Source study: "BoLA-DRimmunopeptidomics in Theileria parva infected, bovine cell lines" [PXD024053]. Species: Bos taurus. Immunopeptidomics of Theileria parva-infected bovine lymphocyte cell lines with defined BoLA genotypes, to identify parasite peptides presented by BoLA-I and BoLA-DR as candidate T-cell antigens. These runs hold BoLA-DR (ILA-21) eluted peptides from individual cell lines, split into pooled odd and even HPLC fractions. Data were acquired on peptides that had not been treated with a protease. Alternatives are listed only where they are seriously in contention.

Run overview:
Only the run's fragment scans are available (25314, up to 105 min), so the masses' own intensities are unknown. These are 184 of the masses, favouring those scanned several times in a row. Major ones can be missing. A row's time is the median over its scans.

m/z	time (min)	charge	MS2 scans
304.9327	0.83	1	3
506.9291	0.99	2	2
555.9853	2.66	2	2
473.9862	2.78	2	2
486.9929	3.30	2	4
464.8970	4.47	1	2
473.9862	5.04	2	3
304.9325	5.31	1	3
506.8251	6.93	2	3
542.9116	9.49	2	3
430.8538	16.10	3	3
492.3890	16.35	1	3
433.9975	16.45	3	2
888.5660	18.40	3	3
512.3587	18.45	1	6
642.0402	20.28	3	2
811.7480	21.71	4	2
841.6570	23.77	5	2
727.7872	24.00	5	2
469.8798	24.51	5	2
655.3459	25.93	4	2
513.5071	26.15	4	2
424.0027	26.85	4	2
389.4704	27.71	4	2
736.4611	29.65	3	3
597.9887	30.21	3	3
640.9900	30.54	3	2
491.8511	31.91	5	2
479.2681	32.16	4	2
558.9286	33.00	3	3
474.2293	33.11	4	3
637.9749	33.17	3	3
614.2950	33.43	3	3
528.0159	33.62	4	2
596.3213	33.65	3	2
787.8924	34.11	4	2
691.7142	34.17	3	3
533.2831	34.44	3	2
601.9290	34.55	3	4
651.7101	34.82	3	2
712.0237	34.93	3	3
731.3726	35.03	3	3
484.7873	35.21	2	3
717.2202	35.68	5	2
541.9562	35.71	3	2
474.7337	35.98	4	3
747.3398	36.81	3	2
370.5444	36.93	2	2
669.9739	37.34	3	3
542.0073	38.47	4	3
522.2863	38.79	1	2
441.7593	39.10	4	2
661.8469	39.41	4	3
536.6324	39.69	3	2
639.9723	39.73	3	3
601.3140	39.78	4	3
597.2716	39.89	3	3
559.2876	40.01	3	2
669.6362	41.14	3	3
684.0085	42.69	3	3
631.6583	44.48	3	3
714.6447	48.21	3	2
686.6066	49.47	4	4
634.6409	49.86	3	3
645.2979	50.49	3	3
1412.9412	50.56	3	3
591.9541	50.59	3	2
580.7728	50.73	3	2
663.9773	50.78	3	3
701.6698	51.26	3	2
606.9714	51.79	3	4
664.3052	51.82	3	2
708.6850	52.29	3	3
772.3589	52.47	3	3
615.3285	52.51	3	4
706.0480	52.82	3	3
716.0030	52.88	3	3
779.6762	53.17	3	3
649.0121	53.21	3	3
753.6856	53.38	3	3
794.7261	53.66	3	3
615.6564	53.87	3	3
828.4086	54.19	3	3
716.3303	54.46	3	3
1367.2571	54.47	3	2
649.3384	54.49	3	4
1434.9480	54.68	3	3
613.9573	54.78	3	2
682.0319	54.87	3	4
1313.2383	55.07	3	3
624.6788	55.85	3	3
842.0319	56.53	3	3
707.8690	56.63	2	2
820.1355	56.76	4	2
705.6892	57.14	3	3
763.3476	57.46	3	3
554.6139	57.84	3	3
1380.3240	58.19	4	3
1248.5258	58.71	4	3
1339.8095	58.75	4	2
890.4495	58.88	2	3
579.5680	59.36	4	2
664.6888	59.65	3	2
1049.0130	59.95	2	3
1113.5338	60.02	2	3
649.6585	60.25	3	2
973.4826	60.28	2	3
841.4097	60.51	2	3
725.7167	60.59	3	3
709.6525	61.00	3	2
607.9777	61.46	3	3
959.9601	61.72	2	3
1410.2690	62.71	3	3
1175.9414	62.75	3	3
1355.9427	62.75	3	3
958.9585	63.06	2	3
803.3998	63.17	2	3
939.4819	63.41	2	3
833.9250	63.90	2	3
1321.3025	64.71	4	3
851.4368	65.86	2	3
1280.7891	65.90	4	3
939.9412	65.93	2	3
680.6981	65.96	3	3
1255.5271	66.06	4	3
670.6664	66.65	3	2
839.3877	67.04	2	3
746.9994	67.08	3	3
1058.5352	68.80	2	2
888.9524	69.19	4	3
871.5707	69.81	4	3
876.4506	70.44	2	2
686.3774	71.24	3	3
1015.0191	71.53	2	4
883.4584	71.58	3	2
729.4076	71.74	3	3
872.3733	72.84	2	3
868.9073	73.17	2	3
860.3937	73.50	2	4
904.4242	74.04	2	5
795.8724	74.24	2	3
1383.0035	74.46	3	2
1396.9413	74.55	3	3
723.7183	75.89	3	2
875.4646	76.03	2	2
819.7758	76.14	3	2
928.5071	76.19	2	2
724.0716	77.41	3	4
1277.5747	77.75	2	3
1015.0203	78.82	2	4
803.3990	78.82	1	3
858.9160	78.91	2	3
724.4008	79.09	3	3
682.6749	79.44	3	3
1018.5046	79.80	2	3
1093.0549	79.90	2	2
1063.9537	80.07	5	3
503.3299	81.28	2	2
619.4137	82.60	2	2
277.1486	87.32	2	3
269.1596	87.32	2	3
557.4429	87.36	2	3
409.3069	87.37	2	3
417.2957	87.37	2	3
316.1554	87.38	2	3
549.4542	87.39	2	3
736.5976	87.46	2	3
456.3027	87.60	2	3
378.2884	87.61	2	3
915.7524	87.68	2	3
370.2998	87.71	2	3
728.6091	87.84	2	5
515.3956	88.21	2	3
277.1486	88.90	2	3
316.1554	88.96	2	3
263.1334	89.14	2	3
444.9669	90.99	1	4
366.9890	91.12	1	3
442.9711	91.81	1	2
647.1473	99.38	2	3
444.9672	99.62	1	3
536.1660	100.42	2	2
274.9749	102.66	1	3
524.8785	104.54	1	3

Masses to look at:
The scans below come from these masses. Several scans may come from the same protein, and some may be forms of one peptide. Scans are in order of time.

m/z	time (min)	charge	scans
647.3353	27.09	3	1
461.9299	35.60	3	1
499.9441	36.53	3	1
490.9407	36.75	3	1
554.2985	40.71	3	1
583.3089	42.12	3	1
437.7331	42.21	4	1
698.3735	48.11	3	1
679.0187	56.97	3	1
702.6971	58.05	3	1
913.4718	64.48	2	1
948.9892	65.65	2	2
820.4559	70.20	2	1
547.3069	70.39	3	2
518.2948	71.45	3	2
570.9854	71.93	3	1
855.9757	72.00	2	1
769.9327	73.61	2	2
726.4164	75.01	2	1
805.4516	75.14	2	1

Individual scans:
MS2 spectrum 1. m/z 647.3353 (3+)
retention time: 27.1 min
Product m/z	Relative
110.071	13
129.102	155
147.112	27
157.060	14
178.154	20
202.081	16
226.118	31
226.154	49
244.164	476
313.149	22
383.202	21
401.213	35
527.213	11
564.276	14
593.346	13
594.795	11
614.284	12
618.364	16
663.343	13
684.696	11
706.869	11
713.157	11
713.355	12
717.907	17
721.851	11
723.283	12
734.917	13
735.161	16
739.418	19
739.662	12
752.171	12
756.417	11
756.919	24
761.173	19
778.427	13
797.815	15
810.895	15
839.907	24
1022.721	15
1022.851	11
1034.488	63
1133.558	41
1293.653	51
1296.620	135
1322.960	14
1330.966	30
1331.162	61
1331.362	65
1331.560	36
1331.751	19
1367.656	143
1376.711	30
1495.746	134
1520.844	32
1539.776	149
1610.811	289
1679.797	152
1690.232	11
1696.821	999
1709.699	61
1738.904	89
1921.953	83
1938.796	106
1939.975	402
Peak labels: 147.11: y1, 244.16: y2, 1376.71: y12, 1539.78: y13, 1610.81: y14, 1738.90: y15, 202.08: b2, 401.21: b4, 564.28: b5, 663.34: b6, 713.36: b12^2+, 1696.82: b15, 129.10: y1-18, 226.15: y2-18, 313.15: b3-17, 383.20: b4-18, 1679.80: b15-17, 839.91: b15-18^2+, 1939.98: precursor
Call: SNKAYVFERDKSVGDPK [99%]
Protein: SCARB2 protein (SCARB2, A6QQP4)

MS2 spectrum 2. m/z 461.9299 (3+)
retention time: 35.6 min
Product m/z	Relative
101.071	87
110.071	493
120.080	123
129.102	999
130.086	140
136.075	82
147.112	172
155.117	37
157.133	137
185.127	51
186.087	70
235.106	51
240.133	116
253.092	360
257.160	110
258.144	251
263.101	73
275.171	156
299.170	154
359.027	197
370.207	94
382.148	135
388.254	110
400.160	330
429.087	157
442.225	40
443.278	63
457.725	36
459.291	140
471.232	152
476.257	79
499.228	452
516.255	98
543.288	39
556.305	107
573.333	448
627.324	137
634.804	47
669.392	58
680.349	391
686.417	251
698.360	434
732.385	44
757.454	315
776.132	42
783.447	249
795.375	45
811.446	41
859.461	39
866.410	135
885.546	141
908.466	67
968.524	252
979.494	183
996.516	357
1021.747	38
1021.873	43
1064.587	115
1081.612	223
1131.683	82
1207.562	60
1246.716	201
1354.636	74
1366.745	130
Peak labels: 147.11: y1, 275.17: y2, 388.25: y3, 459.29: y4, 573.33: y5, 686.42: y6, 757.45: y7, 885.55: y8, 443.28: y8^2+, 1131.68: y10, 1246.72: y11, 253.09: b2, 400.16: b3, 499.23: b4, 627.32: b5, 698.36: b6, 811.45: b7, 996.52: b9, 129.10: y1-18, 130.09: y1-17, 257.16: y2-18, 258.14: y2-17, 556.31: y5-17, 669.39: y6-17, 382.15: b3-18, 680.35: b6-18, 908.47: b8-17, 979.49: b9-17, 471.23: a4, 783.45: a7, 968.52: a9, 157.13: int. AI-28, 185.13: int. AI, 186.09: int. NA, 235.11: int. DF-28, 263.10: int. DF, 299.17: int. AIN, 370.21: int. AINA, 101.07: imm. Q, 110.07: imm. H, 120.08: imm. F
Call: HDFVKAINAIQK [99%]
Protein: Dipeptidyl peptidase 1 (CTSC, Q3ZCJ8)

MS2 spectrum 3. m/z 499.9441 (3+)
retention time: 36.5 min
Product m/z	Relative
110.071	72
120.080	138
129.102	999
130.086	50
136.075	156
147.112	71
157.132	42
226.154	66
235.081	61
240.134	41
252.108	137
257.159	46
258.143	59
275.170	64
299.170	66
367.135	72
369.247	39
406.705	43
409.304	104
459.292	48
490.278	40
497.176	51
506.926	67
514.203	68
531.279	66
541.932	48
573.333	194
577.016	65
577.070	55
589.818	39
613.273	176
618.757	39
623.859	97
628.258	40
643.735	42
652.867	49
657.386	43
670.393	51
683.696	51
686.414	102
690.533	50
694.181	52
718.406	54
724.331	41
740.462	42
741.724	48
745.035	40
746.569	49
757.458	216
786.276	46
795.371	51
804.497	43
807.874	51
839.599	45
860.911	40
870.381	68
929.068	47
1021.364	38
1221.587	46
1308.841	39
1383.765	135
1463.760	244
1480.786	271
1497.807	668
Compared with scan 2, this peptide measures about 114.04 Da heavier. Recurring here: scan 2's y1, y2, y4, y5, y6 and y7. Shifted by that mass: that scan's b2 to 367.14 (b3 here), b3 to 514.20 (b4 here), b4 to 613.27 (b5 here).
Peak labels: 147.11: y1, 275.17: y2, 459.29: y4, 573.33: y5, 686.41: y6, 757.46: y7, 623.86: y11^2+, 1383.77: y12, 252.11: b2, 367.14: b3, 514.20: b4, 613.27: b5, 406.71: b7^2+, 129.10: y1-18, 130.09: y1-17, 257.16: y2-18, 258.14: y2-17, 235.08: b2-17, 497.18: b4-17, 724.33: b6-17, 795.37: b7-17, 1497.81: precursor, 299.17: int. AIN, 110.07: imm. H, 120.08: imm. F
Call: NHDFVKAINAIQK [99%]
Protein: Dipeptidyl peptidase 1 (CTSC, Q3ZCJ8)

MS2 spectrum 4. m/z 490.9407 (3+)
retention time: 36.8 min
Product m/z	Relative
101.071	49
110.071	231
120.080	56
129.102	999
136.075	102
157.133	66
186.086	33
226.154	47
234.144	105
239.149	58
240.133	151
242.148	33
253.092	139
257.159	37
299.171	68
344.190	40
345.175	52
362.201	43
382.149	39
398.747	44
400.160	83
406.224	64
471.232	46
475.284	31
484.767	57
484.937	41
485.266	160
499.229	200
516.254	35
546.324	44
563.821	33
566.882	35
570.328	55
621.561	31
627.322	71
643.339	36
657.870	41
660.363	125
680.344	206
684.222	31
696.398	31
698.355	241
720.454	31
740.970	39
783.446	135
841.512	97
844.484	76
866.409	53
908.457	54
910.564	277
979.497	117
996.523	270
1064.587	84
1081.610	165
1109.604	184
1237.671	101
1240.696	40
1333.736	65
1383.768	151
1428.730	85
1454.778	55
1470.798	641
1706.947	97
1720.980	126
Against scan 2, the neutral mass is about 87.03 Da heavier. Shared peaks include scan 2's b2, b3, b4, b5, b6 and b9. Moved by the same mass: scan 2's y1 to 234.14 (y2 here), y2 to 362.20 (y3 here), y3 to 475.28 (y4 here), y4 to 546.32 (y5 here), y5 to 660.36 (y6 here).
Peak labels: 234.14: y2, 362.20: y3, 475.28: y4, 546.32: y5, 660.36: y6, 844.48: y8, 1333.74: y12, 253.09: b2, 400.16: b3, 499.23: b4, 627.32: b5, 698.36: b6, 406.22: b7^2+, 996.52: b9, 1109.60: b10, 1237.67: b11, 344.19: y3-18, 345.18: y3-17, 643.34: y6-17, 382.15: b3-18, 680.34: b6-18, 908.46: b8-17, 979.50: b9-17, 471.23: a4, 1081.61: a10, 484.94: precursor-18^3+, 485.27: precursor-17^3+, 1470.80: precursor, 186.09: int. NA, 242.15: int. IQ, 257.16: int. QK, 299.17: int. AIN, 101.07: imm. Q, 110.07: imm. H, 120.08: imm. F
Call: HDFVKAINAIQKS [99%]
Protein: Dipeptidyl peptidase 1 (CTSC, Q3ZCJ8)

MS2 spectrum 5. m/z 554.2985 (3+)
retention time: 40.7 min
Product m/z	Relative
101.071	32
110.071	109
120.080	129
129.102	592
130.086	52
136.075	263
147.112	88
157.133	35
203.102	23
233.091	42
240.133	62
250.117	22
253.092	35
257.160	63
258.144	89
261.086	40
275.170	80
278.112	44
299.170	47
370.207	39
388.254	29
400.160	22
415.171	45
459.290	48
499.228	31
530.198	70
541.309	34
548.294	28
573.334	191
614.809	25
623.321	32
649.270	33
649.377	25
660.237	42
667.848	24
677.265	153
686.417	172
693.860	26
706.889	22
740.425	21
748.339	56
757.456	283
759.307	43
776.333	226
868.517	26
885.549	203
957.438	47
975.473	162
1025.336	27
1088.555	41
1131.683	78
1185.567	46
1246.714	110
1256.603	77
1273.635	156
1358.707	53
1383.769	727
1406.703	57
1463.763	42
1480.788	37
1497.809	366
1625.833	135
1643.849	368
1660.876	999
Compared with scan 3, this peptide measures about 163.06 Da heavier. The peaks in common include that scan's y1, y2, y4, y5, y6, y7 and y12. Shifted by that mass: scan 3's b2 to 415.17 (b3 here), b3 to 530.20 (b4 here), b4 to 677.27 (b5 here), b5 to 776.33 (b6 here).
Peak labels: 147.11: y1, 275.17: y2, 388.25: y3, 459.29: y4, 573.33: y5, 686.42: y6, 757.46: y7, 885.55: y8, 1131.68: y10, 1246.71: y11, 1383.77: y12, 1497.81: y13, 278.11: b2, 415.17: b3, 530.20: b4, 677.27: b5, 776.33: b6, 975.47: b8, 1088.56: b9, 1273.64: b11, 693.86: b12^2+, 129.10: y1-18, 130.09: y1-17, 257.16: y2-18, 258.14: y2-17, 740.43: y7-17, 868.52: y8-17, 1480.79: y13-17, 261.09: b2-17, 660.24: b5-17, 759.31: b6-17, 1185.57: b10-17, 1256.60: b11-17, 250.12: a2, 649.27: a5, 748.34: a6, 548.29: precursor-18^3+, 1660.88: precursor, 253.09: int. HD, 299.17: int. AIN, 370.21: int. AINA, 400.16: int. HDF, 499.23: int. HDFV, 101.07: imm. Q, 110.07: imm. H, 120.08: imm. F, 136.08: imm. Y
Call: YNHDFVKAINAIQK [99%]
Protein: Dipeptidyl peptidase 1 (CTSC, Q3ZCJ8)

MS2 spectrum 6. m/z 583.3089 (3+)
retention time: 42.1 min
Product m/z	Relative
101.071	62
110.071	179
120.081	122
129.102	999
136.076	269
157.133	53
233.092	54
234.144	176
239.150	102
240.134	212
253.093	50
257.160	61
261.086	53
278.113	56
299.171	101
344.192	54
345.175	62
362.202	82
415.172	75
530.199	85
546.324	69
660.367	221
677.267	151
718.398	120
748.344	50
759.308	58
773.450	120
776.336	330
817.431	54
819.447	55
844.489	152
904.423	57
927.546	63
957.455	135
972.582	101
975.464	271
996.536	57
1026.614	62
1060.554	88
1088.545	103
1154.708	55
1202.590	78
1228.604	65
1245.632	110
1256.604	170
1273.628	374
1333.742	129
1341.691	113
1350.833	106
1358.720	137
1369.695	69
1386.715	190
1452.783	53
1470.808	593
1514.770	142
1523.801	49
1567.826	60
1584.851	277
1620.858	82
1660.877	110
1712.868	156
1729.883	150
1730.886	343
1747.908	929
Against scan 5, this peptide measures about 87.03 Da heavier. The peaks in common include that scan's b2, b3, b4, b5, b6, b8, b9 and b11. Moved by the same mass: that scan's y1 to 234.14 (y2 here), y2 to 362.20 (y3 here), y4 to 546.32 (y5 here), y5 to 660.37 (y6 here), y6 to 773.45 (y7 here).
Peak labels: 234.14: y2, 362.20: y3, 546.32: y5, 660.37: y6, 773.45: y7, 844.49: y8, 972.58: y9, 1333.74: y12, 1470.81: y13, 1584.85: y14, 278.11: b2, 415.17: b3, 530.20: b4, 677.27: b5, 776.34: b6, 904.42: b7, 975.46: b8, 1088.55: b9, 1202.59: b10, 1273.63: b11, 1386.72: b12, 1514.77: b13, 344.19: y3-18, 345.18: y3-17, 1452.78: y13-18, 1567.83: y14-17, 261.09: b2-17, 759.31: b6-17, 957.46: b8-18, 1256.60: b11-17, 1369.70: b12-17, 748.34: a6, 1060.55: a9, 1245.63: a11, 1358.72: a12, 1747.91: precursor, 253.09: int. HD, 257.16: int. QK, 299.17: int. AIN, 101.07: imm. Q, 110.07: imm. H, 120.08: imm. F, 136.08: imm. Y
Call: YNHDFVKAINAIQKS [99%]
Protein: Dipeptidyl peptidase 1 (CTSC, Q3ZCJ8)

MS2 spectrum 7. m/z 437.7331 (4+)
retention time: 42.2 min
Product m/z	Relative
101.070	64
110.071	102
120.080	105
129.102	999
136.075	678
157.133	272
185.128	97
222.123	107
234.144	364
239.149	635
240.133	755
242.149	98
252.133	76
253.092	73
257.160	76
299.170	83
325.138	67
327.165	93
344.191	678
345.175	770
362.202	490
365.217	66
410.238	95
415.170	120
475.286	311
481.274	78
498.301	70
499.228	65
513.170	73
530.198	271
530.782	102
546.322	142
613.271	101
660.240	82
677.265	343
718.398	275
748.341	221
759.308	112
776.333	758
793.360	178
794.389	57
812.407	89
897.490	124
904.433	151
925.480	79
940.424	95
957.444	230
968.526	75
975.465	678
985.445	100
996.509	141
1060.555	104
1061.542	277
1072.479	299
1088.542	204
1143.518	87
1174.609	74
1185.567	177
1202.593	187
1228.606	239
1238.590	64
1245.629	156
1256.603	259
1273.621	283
The same neutral mass as scan 6, at another charge and at about the same time. Shared peaks include scan 6's b7, b8, b9, b10, b11, y2, y3 and y5.
Peak labels: 234.14: y2, 362.20: y3, 475.29: y4, 546.32: y5, 415.17: b3, 530.20: b4, 677.27: b5, 776.33: b6, 904.43: b7, 975.47: b8, 1088.54: b9, 1202.59: b10, 1273.62: b11, 344.19: y3-18, 345.18: y3-17, 513.17: b4-17, 660.24: b5-17, 759.31: b6-17, 1185.57: b10-17, 1256.60: b11-17, 748.34: a6, 1060.56: a9, 1245.63: a11, 157.13: int. AI-28, 185.13: int. AI, 242.15: int. IQ, 253.09: int. HD, 257.16: int. QK, 299.17: int. AIN, 499.23: int. HDFV, 101.07: imm. Q, 110.07: imm. H, 120.08: imm. F, 136.08: imm. Y
Call: YNHDFVKAINAIQKS [99%]
Protein: Dipeptidyl peptidase 1 (CTSC, Q3ZCJ8)

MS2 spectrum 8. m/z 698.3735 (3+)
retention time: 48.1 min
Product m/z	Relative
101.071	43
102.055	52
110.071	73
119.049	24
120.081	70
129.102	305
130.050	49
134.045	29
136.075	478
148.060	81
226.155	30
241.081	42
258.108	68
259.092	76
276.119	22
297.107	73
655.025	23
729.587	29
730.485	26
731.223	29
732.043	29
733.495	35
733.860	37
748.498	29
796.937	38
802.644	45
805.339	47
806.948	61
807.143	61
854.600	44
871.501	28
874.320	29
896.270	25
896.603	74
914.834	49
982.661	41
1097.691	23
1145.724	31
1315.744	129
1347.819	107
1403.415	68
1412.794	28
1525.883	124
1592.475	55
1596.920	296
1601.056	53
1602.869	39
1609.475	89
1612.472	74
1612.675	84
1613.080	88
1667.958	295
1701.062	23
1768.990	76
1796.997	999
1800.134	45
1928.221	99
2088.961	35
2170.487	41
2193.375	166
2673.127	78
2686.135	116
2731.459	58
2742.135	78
Peak labels: 134.05: y1, 297.11: y2, 1315.74: b11, 1412.79: b12, 1525.88: b13, 1596.92: b14, 1667.96: b15, 1797.00: b16, 241.08: int. EE-18, 259.09: int. EE, 102.06: imm. E, 120.08: imm. F, 136.08: imm. Y
Call: TARKFAREEIIPLAAEYD [90%]
Protein: Medium-chain specific acyl-CoA dehydrogenase, mitochondrial (ACADM, Q3SZB4)

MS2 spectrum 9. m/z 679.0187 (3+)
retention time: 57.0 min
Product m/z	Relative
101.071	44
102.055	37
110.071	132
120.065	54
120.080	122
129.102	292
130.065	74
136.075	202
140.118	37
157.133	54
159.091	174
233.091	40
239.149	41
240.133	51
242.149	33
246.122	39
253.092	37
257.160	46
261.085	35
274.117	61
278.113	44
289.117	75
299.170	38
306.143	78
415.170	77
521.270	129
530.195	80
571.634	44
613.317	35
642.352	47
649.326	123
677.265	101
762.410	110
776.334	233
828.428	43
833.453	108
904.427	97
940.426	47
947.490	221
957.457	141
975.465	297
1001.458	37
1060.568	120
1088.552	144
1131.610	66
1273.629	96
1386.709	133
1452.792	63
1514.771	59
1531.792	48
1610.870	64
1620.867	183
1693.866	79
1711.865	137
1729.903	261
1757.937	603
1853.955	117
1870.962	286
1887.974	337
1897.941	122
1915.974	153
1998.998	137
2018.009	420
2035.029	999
Compared with scan 6, the neutral mass is about 287.13 Da heavier. The peaks in common include scan 6's b5, b6, b7, b8, b9, b11, b12 and b13. Shifted by that mass: scan 6's y2 to 521.27 (y4 here), y3 to 649.33 (y5 here), y5 to 833.45 (y7 here), y6 to 947.49 (y8 here), y7 to 1060.57 (y9 here).
Peak labels: 120.07: y1, 306.14: y2, 521.27: y4, 649.33: y5, 762.41: y6, 833.45: y7, 947.49: y8, 1060.57: y9, 1131.61: y10, 1620.87: y14, 1757.94: y15, 278.11: b2, 415.17: b3, 530.20: b4, 677.27: b5, 776.33: b6, 904.43: b7, 975.47: b8, 1088.55: b9, 1273.63: b11, 1386.71: b12, 1514.77: b13, 1729.90: b15, 1915.97: b16, 102.06: y1-18, 1853.96: y16-18, 261.09: b2-17, 957.46: b8-18, 1887.97: a16, 2035.03: precursor, 242.15: int. IQ, 246.12: int. SW-28, 253.09: int. HD, 257.16: int. QK, 274.12: int. SW, 299.17: int. AIN, 101.07: imm. Q, 110.07: imm. H, 120.08: imm. F, 136.08: imm. Y, 159.09: imm. W
Call: YNHDFVKAINAIQKSWT [99%]
Protein: Dipeptidyl peptidase 1 (CTSC, Q3ZCJ8)

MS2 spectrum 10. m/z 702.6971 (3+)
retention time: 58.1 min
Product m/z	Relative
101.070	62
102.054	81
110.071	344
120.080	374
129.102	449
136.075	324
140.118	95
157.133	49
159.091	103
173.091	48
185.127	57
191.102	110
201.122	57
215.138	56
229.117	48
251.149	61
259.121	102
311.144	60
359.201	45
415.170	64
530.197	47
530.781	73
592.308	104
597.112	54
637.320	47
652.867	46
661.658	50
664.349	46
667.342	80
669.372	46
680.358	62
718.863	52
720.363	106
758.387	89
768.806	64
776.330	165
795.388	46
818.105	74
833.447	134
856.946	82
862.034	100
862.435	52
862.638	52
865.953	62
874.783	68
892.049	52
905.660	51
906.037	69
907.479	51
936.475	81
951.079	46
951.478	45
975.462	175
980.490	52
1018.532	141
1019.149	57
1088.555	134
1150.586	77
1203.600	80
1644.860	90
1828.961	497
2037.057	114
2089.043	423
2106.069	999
Compared with scan 9, the neutral mass is about 71.04 Da heavier. The peaks in common include that scan's b3, b4, b6, b8 and b9. Moved by the same mass: scan 9's y1 to 191.10 (y2 here), y4 to 592.31 (y5 here), y5 to 720.36 (y6 here), y6 to 833.45 (y7 here), y8 to 1018.53 (y9 here).
Peak labels: 191.10: y2, 592.31: y5, 720.36: y6, 833.45: y7, 1018.53: y9, 1828.96: y16, 415.17: b3, 530.20: b4, 776.33: b6, 975.46: b8, 1088.56: b9, 637.32: b11^2+, 173.09: y2-18, 856.95: b15-17^2+, 2106.07: precursor, 101.07: imm. Q, 110.07: imm. H, 120.08: imm. F, 136.08: imm. Y, 159.09: imm. W
Call: YNHDFVKAINAIQKSWTA [99%]
Protein: Dipeptidyl peptidase 1 (CTSC, Q3ZCJ8)

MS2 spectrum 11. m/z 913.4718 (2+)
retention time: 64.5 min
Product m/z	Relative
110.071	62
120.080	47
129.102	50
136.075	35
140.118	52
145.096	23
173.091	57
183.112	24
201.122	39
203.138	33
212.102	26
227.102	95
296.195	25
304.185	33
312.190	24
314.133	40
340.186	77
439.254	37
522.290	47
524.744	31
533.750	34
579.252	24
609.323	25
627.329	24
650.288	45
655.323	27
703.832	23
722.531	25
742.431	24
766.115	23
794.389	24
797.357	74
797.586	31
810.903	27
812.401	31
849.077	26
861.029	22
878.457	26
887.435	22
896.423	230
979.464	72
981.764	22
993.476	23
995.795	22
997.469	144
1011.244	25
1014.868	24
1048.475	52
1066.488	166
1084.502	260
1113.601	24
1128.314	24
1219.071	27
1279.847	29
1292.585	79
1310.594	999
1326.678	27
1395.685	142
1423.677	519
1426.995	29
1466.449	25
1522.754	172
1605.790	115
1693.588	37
Peak labels: 203.14: y2, 304.19: y3, 742.43: y7, 212.10: b2, 579.25: b5, 650.29: b6, 797.36: b7, 896.42: b8, 997.47: b9, 1084.50: b10, 1310.59: b12, 1423.68: b13, 1522.75: b14, 812.40: b15^2+, 979.46: b9-18, 1066.49: b10-18, 533.75: b10-18^2+, 1292.59: b12-18, 703.83: b13-17^2+, 1605.79: b15-18, 1395.69: a13, 145.10: int. TA-28, 173.09: int. TA, 183.11: int. VT-18, 201.12: int. VT, 227.10: int. PE, 314.13: int. SPE, 340.19: int. PEI, 439.25: int. PEIV, 110.07: imm. H, 120.08: imm. F
Call: NPETHAFVTSPEIVTAL [99%]
Protein: Aconitate hydratase, mitochondrial (ACO2, P20004)

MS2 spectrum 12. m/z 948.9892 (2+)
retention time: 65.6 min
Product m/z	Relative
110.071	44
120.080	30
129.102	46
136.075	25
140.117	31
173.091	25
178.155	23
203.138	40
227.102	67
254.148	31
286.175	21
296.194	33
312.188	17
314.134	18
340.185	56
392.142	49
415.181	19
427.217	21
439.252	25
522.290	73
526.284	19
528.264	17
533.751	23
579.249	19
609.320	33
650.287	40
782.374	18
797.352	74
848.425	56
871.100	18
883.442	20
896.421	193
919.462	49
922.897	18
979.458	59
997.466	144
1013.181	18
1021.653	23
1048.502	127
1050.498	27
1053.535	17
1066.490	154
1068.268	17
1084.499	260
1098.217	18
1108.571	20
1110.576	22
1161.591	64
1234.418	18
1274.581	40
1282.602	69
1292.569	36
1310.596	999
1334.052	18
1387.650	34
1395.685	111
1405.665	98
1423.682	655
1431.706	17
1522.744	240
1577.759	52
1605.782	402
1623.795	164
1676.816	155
Compared with scan 11, this peptide measures about 71.03 Da heavier. Recurring here: scan 11's b6, b7, b8, b9, b10, b12, b13 and b14.
Peak labels: 203.14: y2, 579.25: b5, 650.29: b6, 797.35: b7, 896.42: b8, 997.47: b9, 1084.50: b10, 1310.60: b12, 1423.68: b13, 1522.74: b14, 1623.80: b15, 979.46: b9-18, 1066.49: b10-18, 533.75: b10-18^2+, 1405.67: b13-18, 1605.78: b15-18, 1676.82: b16-18, 1282.60: a12, 1395.69: a13, 173.09: int. TA, 227.10: int. PE, 286.18: int. TAL, 314.13: int. SPE, 340.19: int. PEI, 415.18: int. TSPE, 427.22: int. SPEI, 439.25: int. PEIV, 110.07: imm. H, 120.08: imm. F
Call: NPETHAFVTSPEIVTALA [99%]
Protein: Aconitate hydratase, mitochondrial (ACO2, P20004)

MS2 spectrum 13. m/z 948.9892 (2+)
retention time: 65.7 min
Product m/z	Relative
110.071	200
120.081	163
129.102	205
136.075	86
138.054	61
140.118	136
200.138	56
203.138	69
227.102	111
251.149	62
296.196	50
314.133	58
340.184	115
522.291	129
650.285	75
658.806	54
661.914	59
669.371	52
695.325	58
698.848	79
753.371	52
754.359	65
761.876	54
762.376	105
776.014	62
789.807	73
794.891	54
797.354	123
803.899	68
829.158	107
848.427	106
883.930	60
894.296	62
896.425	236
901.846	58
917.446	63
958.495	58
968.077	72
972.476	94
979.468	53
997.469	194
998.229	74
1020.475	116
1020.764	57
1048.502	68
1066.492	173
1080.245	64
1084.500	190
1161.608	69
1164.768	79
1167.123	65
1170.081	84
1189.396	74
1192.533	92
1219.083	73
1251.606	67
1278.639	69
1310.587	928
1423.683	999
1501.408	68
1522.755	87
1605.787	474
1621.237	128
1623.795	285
The same precursor as scan 12 and at about the same time. Shared peaks include that scan's b8, b9, b10, b12, b13, b14, b15 and y2.
Peak labels: 203.14: y2, 650.29: b6, 797.35: b7, 896.43: b8, 997.47: b9, 1084.50: b10, 1310.59: b12, 1423.68: b13, 1522.76: b14, 761.88: b14^2+, 1623.80: b15, 979.47: b9-18, 1066.49: b10-18, 1605.79: b15-18, 227.10: int. PE, 314.13: int. SPE, 340.18: int. PEI, 110.07: imm. H, 120.08: imm. F
Call: NPETHAFVTSPEIVTALA [99%]
Protein: Aconitate hydratase, mitochondrial (ACO2, P20004)

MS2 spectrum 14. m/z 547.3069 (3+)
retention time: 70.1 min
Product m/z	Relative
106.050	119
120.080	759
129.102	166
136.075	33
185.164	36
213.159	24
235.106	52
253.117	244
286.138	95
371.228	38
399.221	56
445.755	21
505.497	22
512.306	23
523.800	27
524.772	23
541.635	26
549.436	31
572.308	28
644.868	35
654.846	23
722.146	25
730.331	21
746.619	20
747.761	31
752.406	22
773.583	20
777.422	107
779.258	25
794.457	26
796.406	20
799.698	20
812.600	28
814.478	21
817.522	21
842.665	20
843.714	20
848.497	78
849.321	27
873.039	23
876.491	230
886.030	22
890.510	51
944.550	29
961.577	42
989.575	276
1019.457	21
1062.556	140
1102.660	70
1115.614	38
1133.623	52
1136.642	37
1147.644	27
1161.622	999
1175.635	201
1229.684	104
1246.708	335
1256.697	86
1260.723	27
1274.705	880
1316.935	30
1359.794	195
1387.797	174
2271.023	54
Peak labels: 106.05: y1, 253.12: y2, 777.42: b6, 876.49: b7, 989.58: b8, 523.80: b9^2+, 1161.62: b10, 1274.71: b11, 1387.80: b12, 235.11: y2-18, 572.31: b10-18^2+, 1256.70: b11-18, 848.50: a7, 961.58: a8, 1133.62: a10, 1246.71: a11, 1359.79: a12, 541.64: precursor-17^3+, 185.16: int. LV-28, 213.16: int. LV, 286.14: int. IGD, 399.22: int. IGDL, 120.08: imm. F, 136.08: imm. Y
Call: TDRKYLVIGDLLFS [99%]
Protein: Synaptogyrin-2 (SYNGR2, A7E3W5)

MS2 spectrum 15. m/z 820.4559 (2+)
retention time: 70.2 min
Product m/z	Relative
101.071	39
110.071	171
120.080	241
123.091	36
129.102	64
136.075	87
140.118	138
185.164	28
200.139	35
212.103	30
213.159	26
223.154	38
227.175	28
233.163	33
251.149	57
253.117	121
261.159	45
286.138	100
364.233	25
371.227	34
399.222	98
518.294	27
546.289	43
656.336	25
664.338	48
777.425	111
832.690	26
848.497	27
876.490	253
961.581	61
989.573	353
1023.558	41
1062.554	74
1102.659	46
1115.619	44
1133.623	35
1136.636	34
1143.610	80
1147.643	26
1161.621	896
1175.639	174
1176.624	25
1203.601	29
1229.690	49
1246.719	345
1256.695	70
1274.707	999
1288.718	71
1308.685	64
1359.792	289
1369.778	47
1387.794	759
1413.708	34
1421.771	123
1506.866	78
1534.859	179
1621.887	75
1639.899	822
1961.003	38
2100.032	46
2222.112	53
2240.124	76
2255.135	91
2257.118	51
The same neutral mass as scan 14, at another charge and at about the same time. The peaks in common include that scan's b6, b7, b8, b10, b11, b12 and y2.
Peak labels: 253.12: y2, 664.34: b5, 777.43: b6, 876.49: b7, 989.57: b8, 1161.62: b10, 1274.71: b11, 1387.79: b12, 1534.86: b13, 1143.61: b10-18, 1256.70: b11-18, 1369.78: b12-18, 848.50: a7, 961.58: a8, 1133.62: a10, 1359.79: a12, 1506.87: a13, 1639.90: precursor, 185.16: int. LV-28, 213.16: int. LV, 227.18: int. LL, 233.16: int. LF-28, 261.16: int. LF, 286.14: int. IGD, 399.22: int. IGDL, 120.08: imm. F, 136.08: imm. Y
Call: TDRKYLVIGDLLFS [99%]
Protein: Synaptogyrin-2 (SYNGR2, A7E3W5)

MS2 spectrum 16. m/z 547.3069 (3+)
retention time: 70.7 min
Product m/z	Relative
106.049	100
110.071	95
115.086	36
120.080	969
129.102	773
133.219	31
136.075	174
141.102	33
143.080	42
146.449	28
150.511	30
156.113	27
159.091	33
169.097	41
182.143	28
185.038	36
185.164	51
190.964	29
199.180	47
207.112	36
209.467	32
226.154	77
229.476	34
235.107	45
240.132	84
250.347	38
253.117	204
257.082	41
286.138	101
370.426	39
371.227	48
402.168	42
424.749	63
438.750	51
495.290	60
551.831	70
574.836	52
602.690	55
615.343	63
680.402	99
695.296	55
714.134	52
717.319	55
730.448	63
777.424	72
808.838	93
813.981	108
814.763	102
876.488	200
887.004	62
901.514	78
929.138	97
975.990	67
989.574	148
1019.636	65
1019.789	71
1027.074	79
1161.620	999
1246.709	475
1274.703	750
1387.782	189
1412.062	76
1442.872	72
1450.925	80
Same precursor as scan 14. The peaks in common include that scan's b6, b7, b8, b10, b11, b12, y1 and y2.
Peak labels: 106.05: y1, 253.12: y2, 777.42: b6, 876.49: b7, 438.75: b7^2+, 989.57: b8, 495.29: b8^2+, 1161.62: b10, 1274.70: b11, 1387.78: b12, 235.11: y2-18, 1246.71: a11, 286.14: int. IGD, 120.08: imm. F, 136.08: imm. Y
Call: TDRKYLVIGDLLFS [99%]
Protein: Synaptogyrin-2 (SYNGR2, A7E3W5)

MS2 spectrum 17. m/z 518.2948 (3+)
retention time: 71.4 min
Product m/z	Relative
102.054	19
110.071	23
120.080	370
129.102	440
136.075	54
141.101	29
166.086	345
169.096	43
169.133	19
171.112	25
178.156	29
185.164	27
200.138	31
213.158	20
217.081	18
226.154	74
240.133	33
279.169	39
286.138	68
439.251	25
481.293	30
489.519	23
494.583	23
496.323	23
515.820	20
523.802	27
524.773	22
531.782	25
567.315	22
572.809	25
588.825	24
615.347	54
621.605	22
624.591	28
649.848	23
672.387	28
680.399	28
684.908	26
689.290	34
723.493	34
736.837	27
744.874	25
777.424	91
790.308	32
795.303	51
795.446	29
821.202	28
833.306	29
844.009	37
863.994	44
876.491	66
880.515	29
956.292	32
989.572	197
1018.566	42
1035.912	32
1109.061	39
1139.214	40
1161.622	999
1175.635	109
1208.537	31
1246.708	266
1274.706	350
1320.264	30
Compared with scan 15, the neutral mass is about 87.03 Da lighter. The peaks in common include that scan's b6, b7, b8, b10 and b11. Moved by the same mass: that scan's y2 to 166.09 (y1 here).
Peak labels: 166.09: y1, 279.17: y2, 217.08: b2, 777.42: b6, 876.49: b7, 989.57: b8, 523.80: b9^2+, 1161.62: b10, 1274.71: b11, 1246.71: a11, 171.11: int. IG, 185.16: int. LV-28, 213.16: int. LV, 286.14: int. IGD, 120.08: imm. F, 136.08: imm. Y
Call: TDRKYLVIGDLLF [99%]
Protein: Synaptogyrin-2 (SYNGR2, A7E3W5)

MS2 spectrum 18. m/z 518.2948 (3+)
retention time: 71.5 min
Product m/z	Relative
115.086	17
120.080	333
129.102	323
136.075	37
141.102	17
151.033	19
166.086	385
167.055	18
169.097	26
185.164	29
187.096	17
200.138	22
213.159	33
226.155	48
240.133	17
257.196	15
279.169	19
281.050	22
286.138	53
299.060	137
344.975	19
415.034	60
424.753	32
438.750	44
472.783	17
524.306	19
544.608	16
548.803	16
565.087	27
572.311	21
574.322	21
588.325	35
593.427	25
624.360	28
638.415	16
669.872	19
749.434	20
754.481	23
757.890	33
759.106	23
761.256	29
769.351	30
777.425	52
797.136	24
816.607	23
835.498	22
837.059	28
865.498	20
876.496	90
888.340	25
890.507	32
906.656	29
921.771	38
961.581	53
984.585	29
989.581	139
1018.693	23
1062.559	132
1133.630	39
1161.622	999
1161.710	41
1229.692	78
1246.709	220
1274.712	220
The same precursor as scan 17 and at about the same time. Shared peaks include scan 17's b6, b7, b8, b10, b11, y1 and y2.
Peak labels: 166.09: y1, 279.17: y2, 187.10: b3^2+, 777.43: b6, 876.50: b7, 438.75: b7^2+, 989.58: b8, 1161.62: b10, 1274.71: b11, 572.31: b10-18^2+, 749.43: a6, 961.58: a8, 1133.63: a10, 1246.71: a11, 185.16: int. LV-28, 213.16: int. LV, 286.14: int. IGD, 120.08: imm. F, 136.08: imm. Y
Call: TDRKYLVIGDLLF [99%]
Protein: Synaptogyrin-2 (SYNGR2, A7E3W5)

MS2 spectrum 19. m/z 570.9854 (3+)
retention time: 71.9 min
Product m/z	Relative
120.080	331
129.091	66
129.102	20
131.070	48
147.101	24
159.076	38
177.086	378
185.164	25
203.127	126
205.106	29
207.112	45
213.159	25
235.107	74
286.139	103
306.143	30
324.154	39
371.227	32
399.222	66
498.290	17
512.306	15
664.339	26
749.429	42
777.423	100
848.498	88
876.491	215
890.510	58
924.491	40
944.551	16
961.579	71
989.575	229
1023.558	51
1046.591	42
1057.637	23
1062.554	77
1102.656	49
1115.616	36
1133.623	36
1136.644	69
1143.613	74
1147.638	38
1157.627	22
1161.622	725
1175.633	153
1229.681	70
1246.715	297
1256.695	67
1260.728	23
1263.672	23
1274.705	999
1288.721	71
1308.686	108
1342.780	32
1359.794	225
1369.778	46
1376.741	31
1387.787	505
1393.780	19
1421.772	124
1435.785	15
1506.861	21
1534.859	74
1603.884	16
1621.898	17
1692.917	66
Relative to scan 14, the neutral mass is about 71.04 Da heavier. Shared peaks include scan 14's b6, b7, b8, b10, b11 and b12. Moved by the same mass: scan 14's y1 to 177.09 (y2 here), y2 to 324.15 (y3 here).
Peak labels: 177.09: y2, 324.15: y3, 664.34: b5, 777.42: b6, 876.49: b7, 989.58: b8, 1046.59: b9, 1161.62: b10, 1274.71: b11, 1387.79: b12, 1534.86: b13, 1621.90: b14, 159.08: y2-18, 306.14: y3-18, 1143.61: b10-18, 1256.70: b11-18, 1369.78: b12-18, 1603.88: b14-18, 749.43: a6, 848.50: a7, 961.58: a8, 1133.62: a10, 1246.72: a11, 1359.79: a12, 1506.86: a13, 185.16: int. LV-28, 207.11: int. FS-28, 213.16: int. LV, 235.11: int. FS, 286.14: int. IGD, 399.22: int. IGDL, 120.08: imm. F
Call: TDRKYLVIGDLLFSA [99%]
Protein: Synaptogyrin-2 (SYNGR2, A7E3W5)

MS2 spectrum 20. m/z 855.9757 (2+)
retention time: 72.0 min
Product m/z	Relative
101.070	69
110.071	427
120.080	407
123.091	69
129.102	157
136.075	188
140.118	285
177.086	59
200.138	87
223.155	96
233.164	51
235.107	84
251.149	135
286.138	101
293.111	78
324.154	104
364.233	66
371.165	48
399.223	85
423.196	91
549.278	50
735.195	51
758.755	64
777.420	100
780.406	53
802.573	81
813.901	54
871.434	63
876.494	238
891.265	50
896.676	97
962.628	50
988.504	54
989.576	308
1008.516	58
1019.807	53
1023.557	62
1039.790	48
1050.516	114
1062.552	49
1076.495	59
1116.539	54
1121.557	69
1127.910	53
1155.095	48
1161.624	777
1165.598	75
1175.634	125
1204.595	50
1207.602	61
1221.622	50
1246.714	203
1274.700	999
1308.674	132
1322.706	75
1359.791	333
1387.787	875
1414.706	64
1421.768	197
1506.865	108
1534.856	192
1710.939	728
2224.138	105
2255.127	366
Same neutral mass as scan 19, in a different charge state and at about the same time. Shared peaks include scan 19's b7, b8, b10, b11, b12, b13, y2 and y3.
Peak labels: 177.09: y2, 324.15: y3, 777.42: b6, 876.49: b7, 989.58: b8, 1161.62: b10, 1274.70: b11, 1387.79: b12, 1534.86: b13, 1246.71: a11, 1359.79: a12, 1506.87: a13, 1710.94: precursor, 235.11: int. FS, 286.14: int. IGD, 399.22: int. IGDL, 120.08: imm. F, 136.08: imm. Y
Call: TDRKYLVIGDLLFSA [99%]
Protein: Synaptogyrin-2 (SYNGR2, A7E3W5)

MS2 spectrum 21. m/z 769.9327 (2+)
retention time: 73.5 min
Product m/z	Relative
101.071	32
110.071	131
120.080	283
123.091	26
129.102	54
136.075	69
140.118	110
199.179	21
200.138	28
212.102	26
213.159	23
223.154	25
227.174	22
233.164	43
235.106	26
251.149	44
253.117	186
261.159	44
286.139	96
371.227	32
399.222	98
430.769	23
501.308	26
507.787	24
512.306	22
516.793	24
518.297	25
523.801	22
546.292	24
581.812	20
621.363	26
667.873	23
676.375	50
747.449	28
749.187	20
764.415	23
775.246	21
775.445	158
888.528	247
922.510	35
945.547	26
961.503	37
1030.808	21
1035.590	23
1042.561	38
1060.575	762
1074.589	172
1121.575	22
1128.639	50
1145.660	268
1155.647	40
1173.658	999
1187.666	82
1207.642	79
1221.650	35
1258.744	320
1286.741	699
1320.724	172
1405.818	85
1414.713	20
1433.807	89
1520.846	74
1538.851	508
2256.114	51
Against scan 15, the neutral mass is about 101.05 Da lighter. The peaks in common include scan 15's y2. Shifted by that mass: scan 15's b6 to 676.38 (b5 here), b7 to 775.45 (b6 here), b8 to 888.53 (b7 here), b10 to 1060.58 (b9 here), b11 to 1173.66 (b10 here).
Peak labels: 253.12: y2, 764.42: y7, 676.38: b5, 775.45: b6, 888.53: b7, 945.55: b8, 1060.58: b9, 1173.66: b10, 1286.74: b11, 1433.81: b12, 235.11: y2-18, 1405.82: y12-18, 1042.56: b9-18, 1155.65: b10-18, 747.45: a6, 1145.66: a10, 1258.74: a11, 1538.85: precursor, 199.18: int. LL-28, 213.16: int. LV, 227.17: int. LL, 233.16: int. LF-28, 261.16: int. LF, 286.14: int. IGD, 399.22: int. IGDL, 120.08: imm. F, 136.08: imm. Y
Call: DRKYLVIGDLLFS [99%]
Protein: Synaptogyrin-2 (SYNGR2, A7E3W5)

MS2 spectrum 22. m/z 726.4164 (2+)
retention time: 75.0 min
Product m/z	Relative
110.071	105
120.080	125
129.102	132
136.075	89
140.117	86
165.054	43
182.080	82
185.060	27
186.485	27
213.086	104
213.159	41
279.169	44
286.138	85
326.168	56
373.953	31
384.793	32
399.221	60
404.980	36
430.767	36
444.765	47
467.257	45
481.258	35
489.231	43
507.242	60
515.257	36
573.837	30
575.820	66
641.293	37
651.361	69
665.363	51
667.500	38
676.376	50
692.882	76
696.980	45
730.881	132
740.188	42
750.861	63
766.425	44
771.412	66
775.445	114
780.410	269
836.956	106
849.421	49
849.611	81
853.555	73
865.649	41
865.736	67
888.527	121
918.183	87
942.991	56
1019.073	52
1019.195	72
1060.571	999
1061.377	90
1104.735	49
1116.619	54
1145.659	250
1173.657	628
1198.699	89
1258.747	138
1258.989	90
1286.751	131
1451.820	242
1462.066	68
Against scan 21, the neutral mass is about 87.03 Da lighter. Shared peaks include that scan's b5, b6, b7, b9, b10 and b11.
Peak labels: 279.17: y2, 676.38: b5, 775.45: b6, 888.53: b7, 444.77: b7^2+, 1060.57: b9, 1173.66: b10, 1286.75: b11, 1145.66: a10, 1258.75: a11, 1451.82: precursor, 286.14: int. IGD, 399.22: int. IGDL, 120.08: imm. F, 136.08: imm. Y
Call: DRKYLVIGDLLF [95%]
Protein: Synaptogyrin-2 (SYNGR2, A7E3W5)

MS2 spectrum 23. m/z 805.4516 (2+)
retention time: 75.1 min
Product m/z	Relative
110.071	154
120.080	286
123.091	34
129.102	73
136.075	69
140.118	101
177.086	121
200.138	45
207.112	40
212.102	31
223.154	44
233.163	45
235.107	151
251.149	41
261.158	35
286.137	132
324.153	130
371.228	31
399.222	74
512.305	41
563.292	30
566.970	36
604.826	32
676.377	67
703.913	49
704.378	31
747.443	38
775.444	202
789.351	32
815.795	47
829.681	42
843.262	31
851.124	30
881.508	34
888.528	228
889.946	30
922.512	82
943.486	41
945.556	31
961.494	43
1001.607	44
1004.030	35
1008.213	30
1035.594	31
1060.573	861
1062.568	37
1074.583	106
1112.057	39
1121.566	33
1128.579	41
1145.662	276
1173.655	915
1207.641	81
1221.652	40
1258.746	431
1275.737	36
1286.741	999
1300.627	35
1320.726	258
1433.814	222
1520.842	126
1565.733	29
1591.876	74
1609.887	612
Against scan 21, this peptide measures about 71.04 Da heavier. Shared peaks include that scan's b5, b6, b7, b8, b9, b10, b11 and b12. Moved by the same mass: scan 21's y2 to 324.15 (y3 here).
Peak labels: 177.09: y2, 324.15: y3, 563.29: b4, 676.38: b5, 775.44: b6, 888.53: b7, 945.56: b8, 1060.57: b9, 1173.66: b10, 1286.74: b11, 1433.81: b12, 1520.84: b13, 1145.66: a10, 1258.75: a11, 1609.89: precursor, 207.11: int. FS-28, 233.16: int. LF-28, 235.11: int. FS, 261.16: int. LF, 286.14: int. IGD, 399.22: int. IGDL, 120.08: imm. F, 136.08: imm. Y
Call: DRKYLVIGDLLFSA [99%]
Protein: Synaptogyrin-2 (SYNGR2, A7E3W5)

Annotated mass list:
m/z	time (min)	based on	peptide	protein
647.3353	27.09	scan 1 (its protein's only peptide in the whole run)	SNKAYVFERDKSVGDPK	SCARB2 (rests on one peptide)
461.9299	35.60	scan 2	HDFVKAINAIQK	CTSC
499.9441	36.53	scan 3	NHDFVKAINAIQK	CTSC
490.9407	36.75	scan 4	HDFVKAINAIQKS	CTSC
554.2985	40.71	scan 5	YNHDFVKAINAIQK	CTSC
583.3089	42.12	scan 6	YNHDFVKAINAIQKS	CTSC
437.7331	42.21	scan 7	YNHDFVKAINAIQKS	CTSC
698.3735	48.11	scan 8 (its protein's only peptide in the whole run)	TARKFAREEIIPLAAEYD	ACADM (rests on one peptide)
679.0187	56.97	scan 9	YNHDFVKAINAIQKSWT	CTSC
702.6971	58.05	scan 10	YNHDFVKAINAIQKSWTA	CTSC
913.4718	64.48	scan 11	NPETHAFVTSPEIVTAL	ACO2
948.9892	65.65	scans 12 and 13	NPETHAFVTSPEIVTALA	ACO2
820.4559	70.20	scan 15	TDRKYLVIGDLLFS	SYNGR2
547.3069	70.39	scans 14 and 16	TDRKYLVIGDLLFS	SYNGR2
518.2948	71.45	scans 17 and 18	TDRKYLVIGDLLF	SYNGR2
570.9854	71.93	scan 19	TDRKYLVIGDLLFSA	SYNGR2
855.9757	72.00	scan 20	TDRKYLVIGDLLFSA	SYNGR2
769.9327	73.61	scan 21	DRKYLVIGDLLFS	SYNGR2
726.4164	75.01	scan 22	DRKYLVIGDLLF	SYNGR2
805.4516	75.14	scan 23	DRKYLVIGDLLFSA	SYNGR2

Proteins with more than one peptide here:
- Scans 2, 3, 4, 5, 6, 7, 9 and 10: 7 peptides of Dipeptidyl peptidase 1 (CTSC, Q3ZCJ8). These scans cover residues 170-187 of its 463 residues.
- Scans 11, 12 and 13: 2 peptides of Aconitate hydratase, mitochondrial (ACO2, P20004). These scans cover residues 483-500 of its 780 residues.
- Scans 14, 15, 16, 17, 18, 19, 20, 21, 22 and 23: 6 peptides of Synaptogyrin-2 (SYNGR2, A7E3W5). These scans cover residues 99-113 of its 224 residues.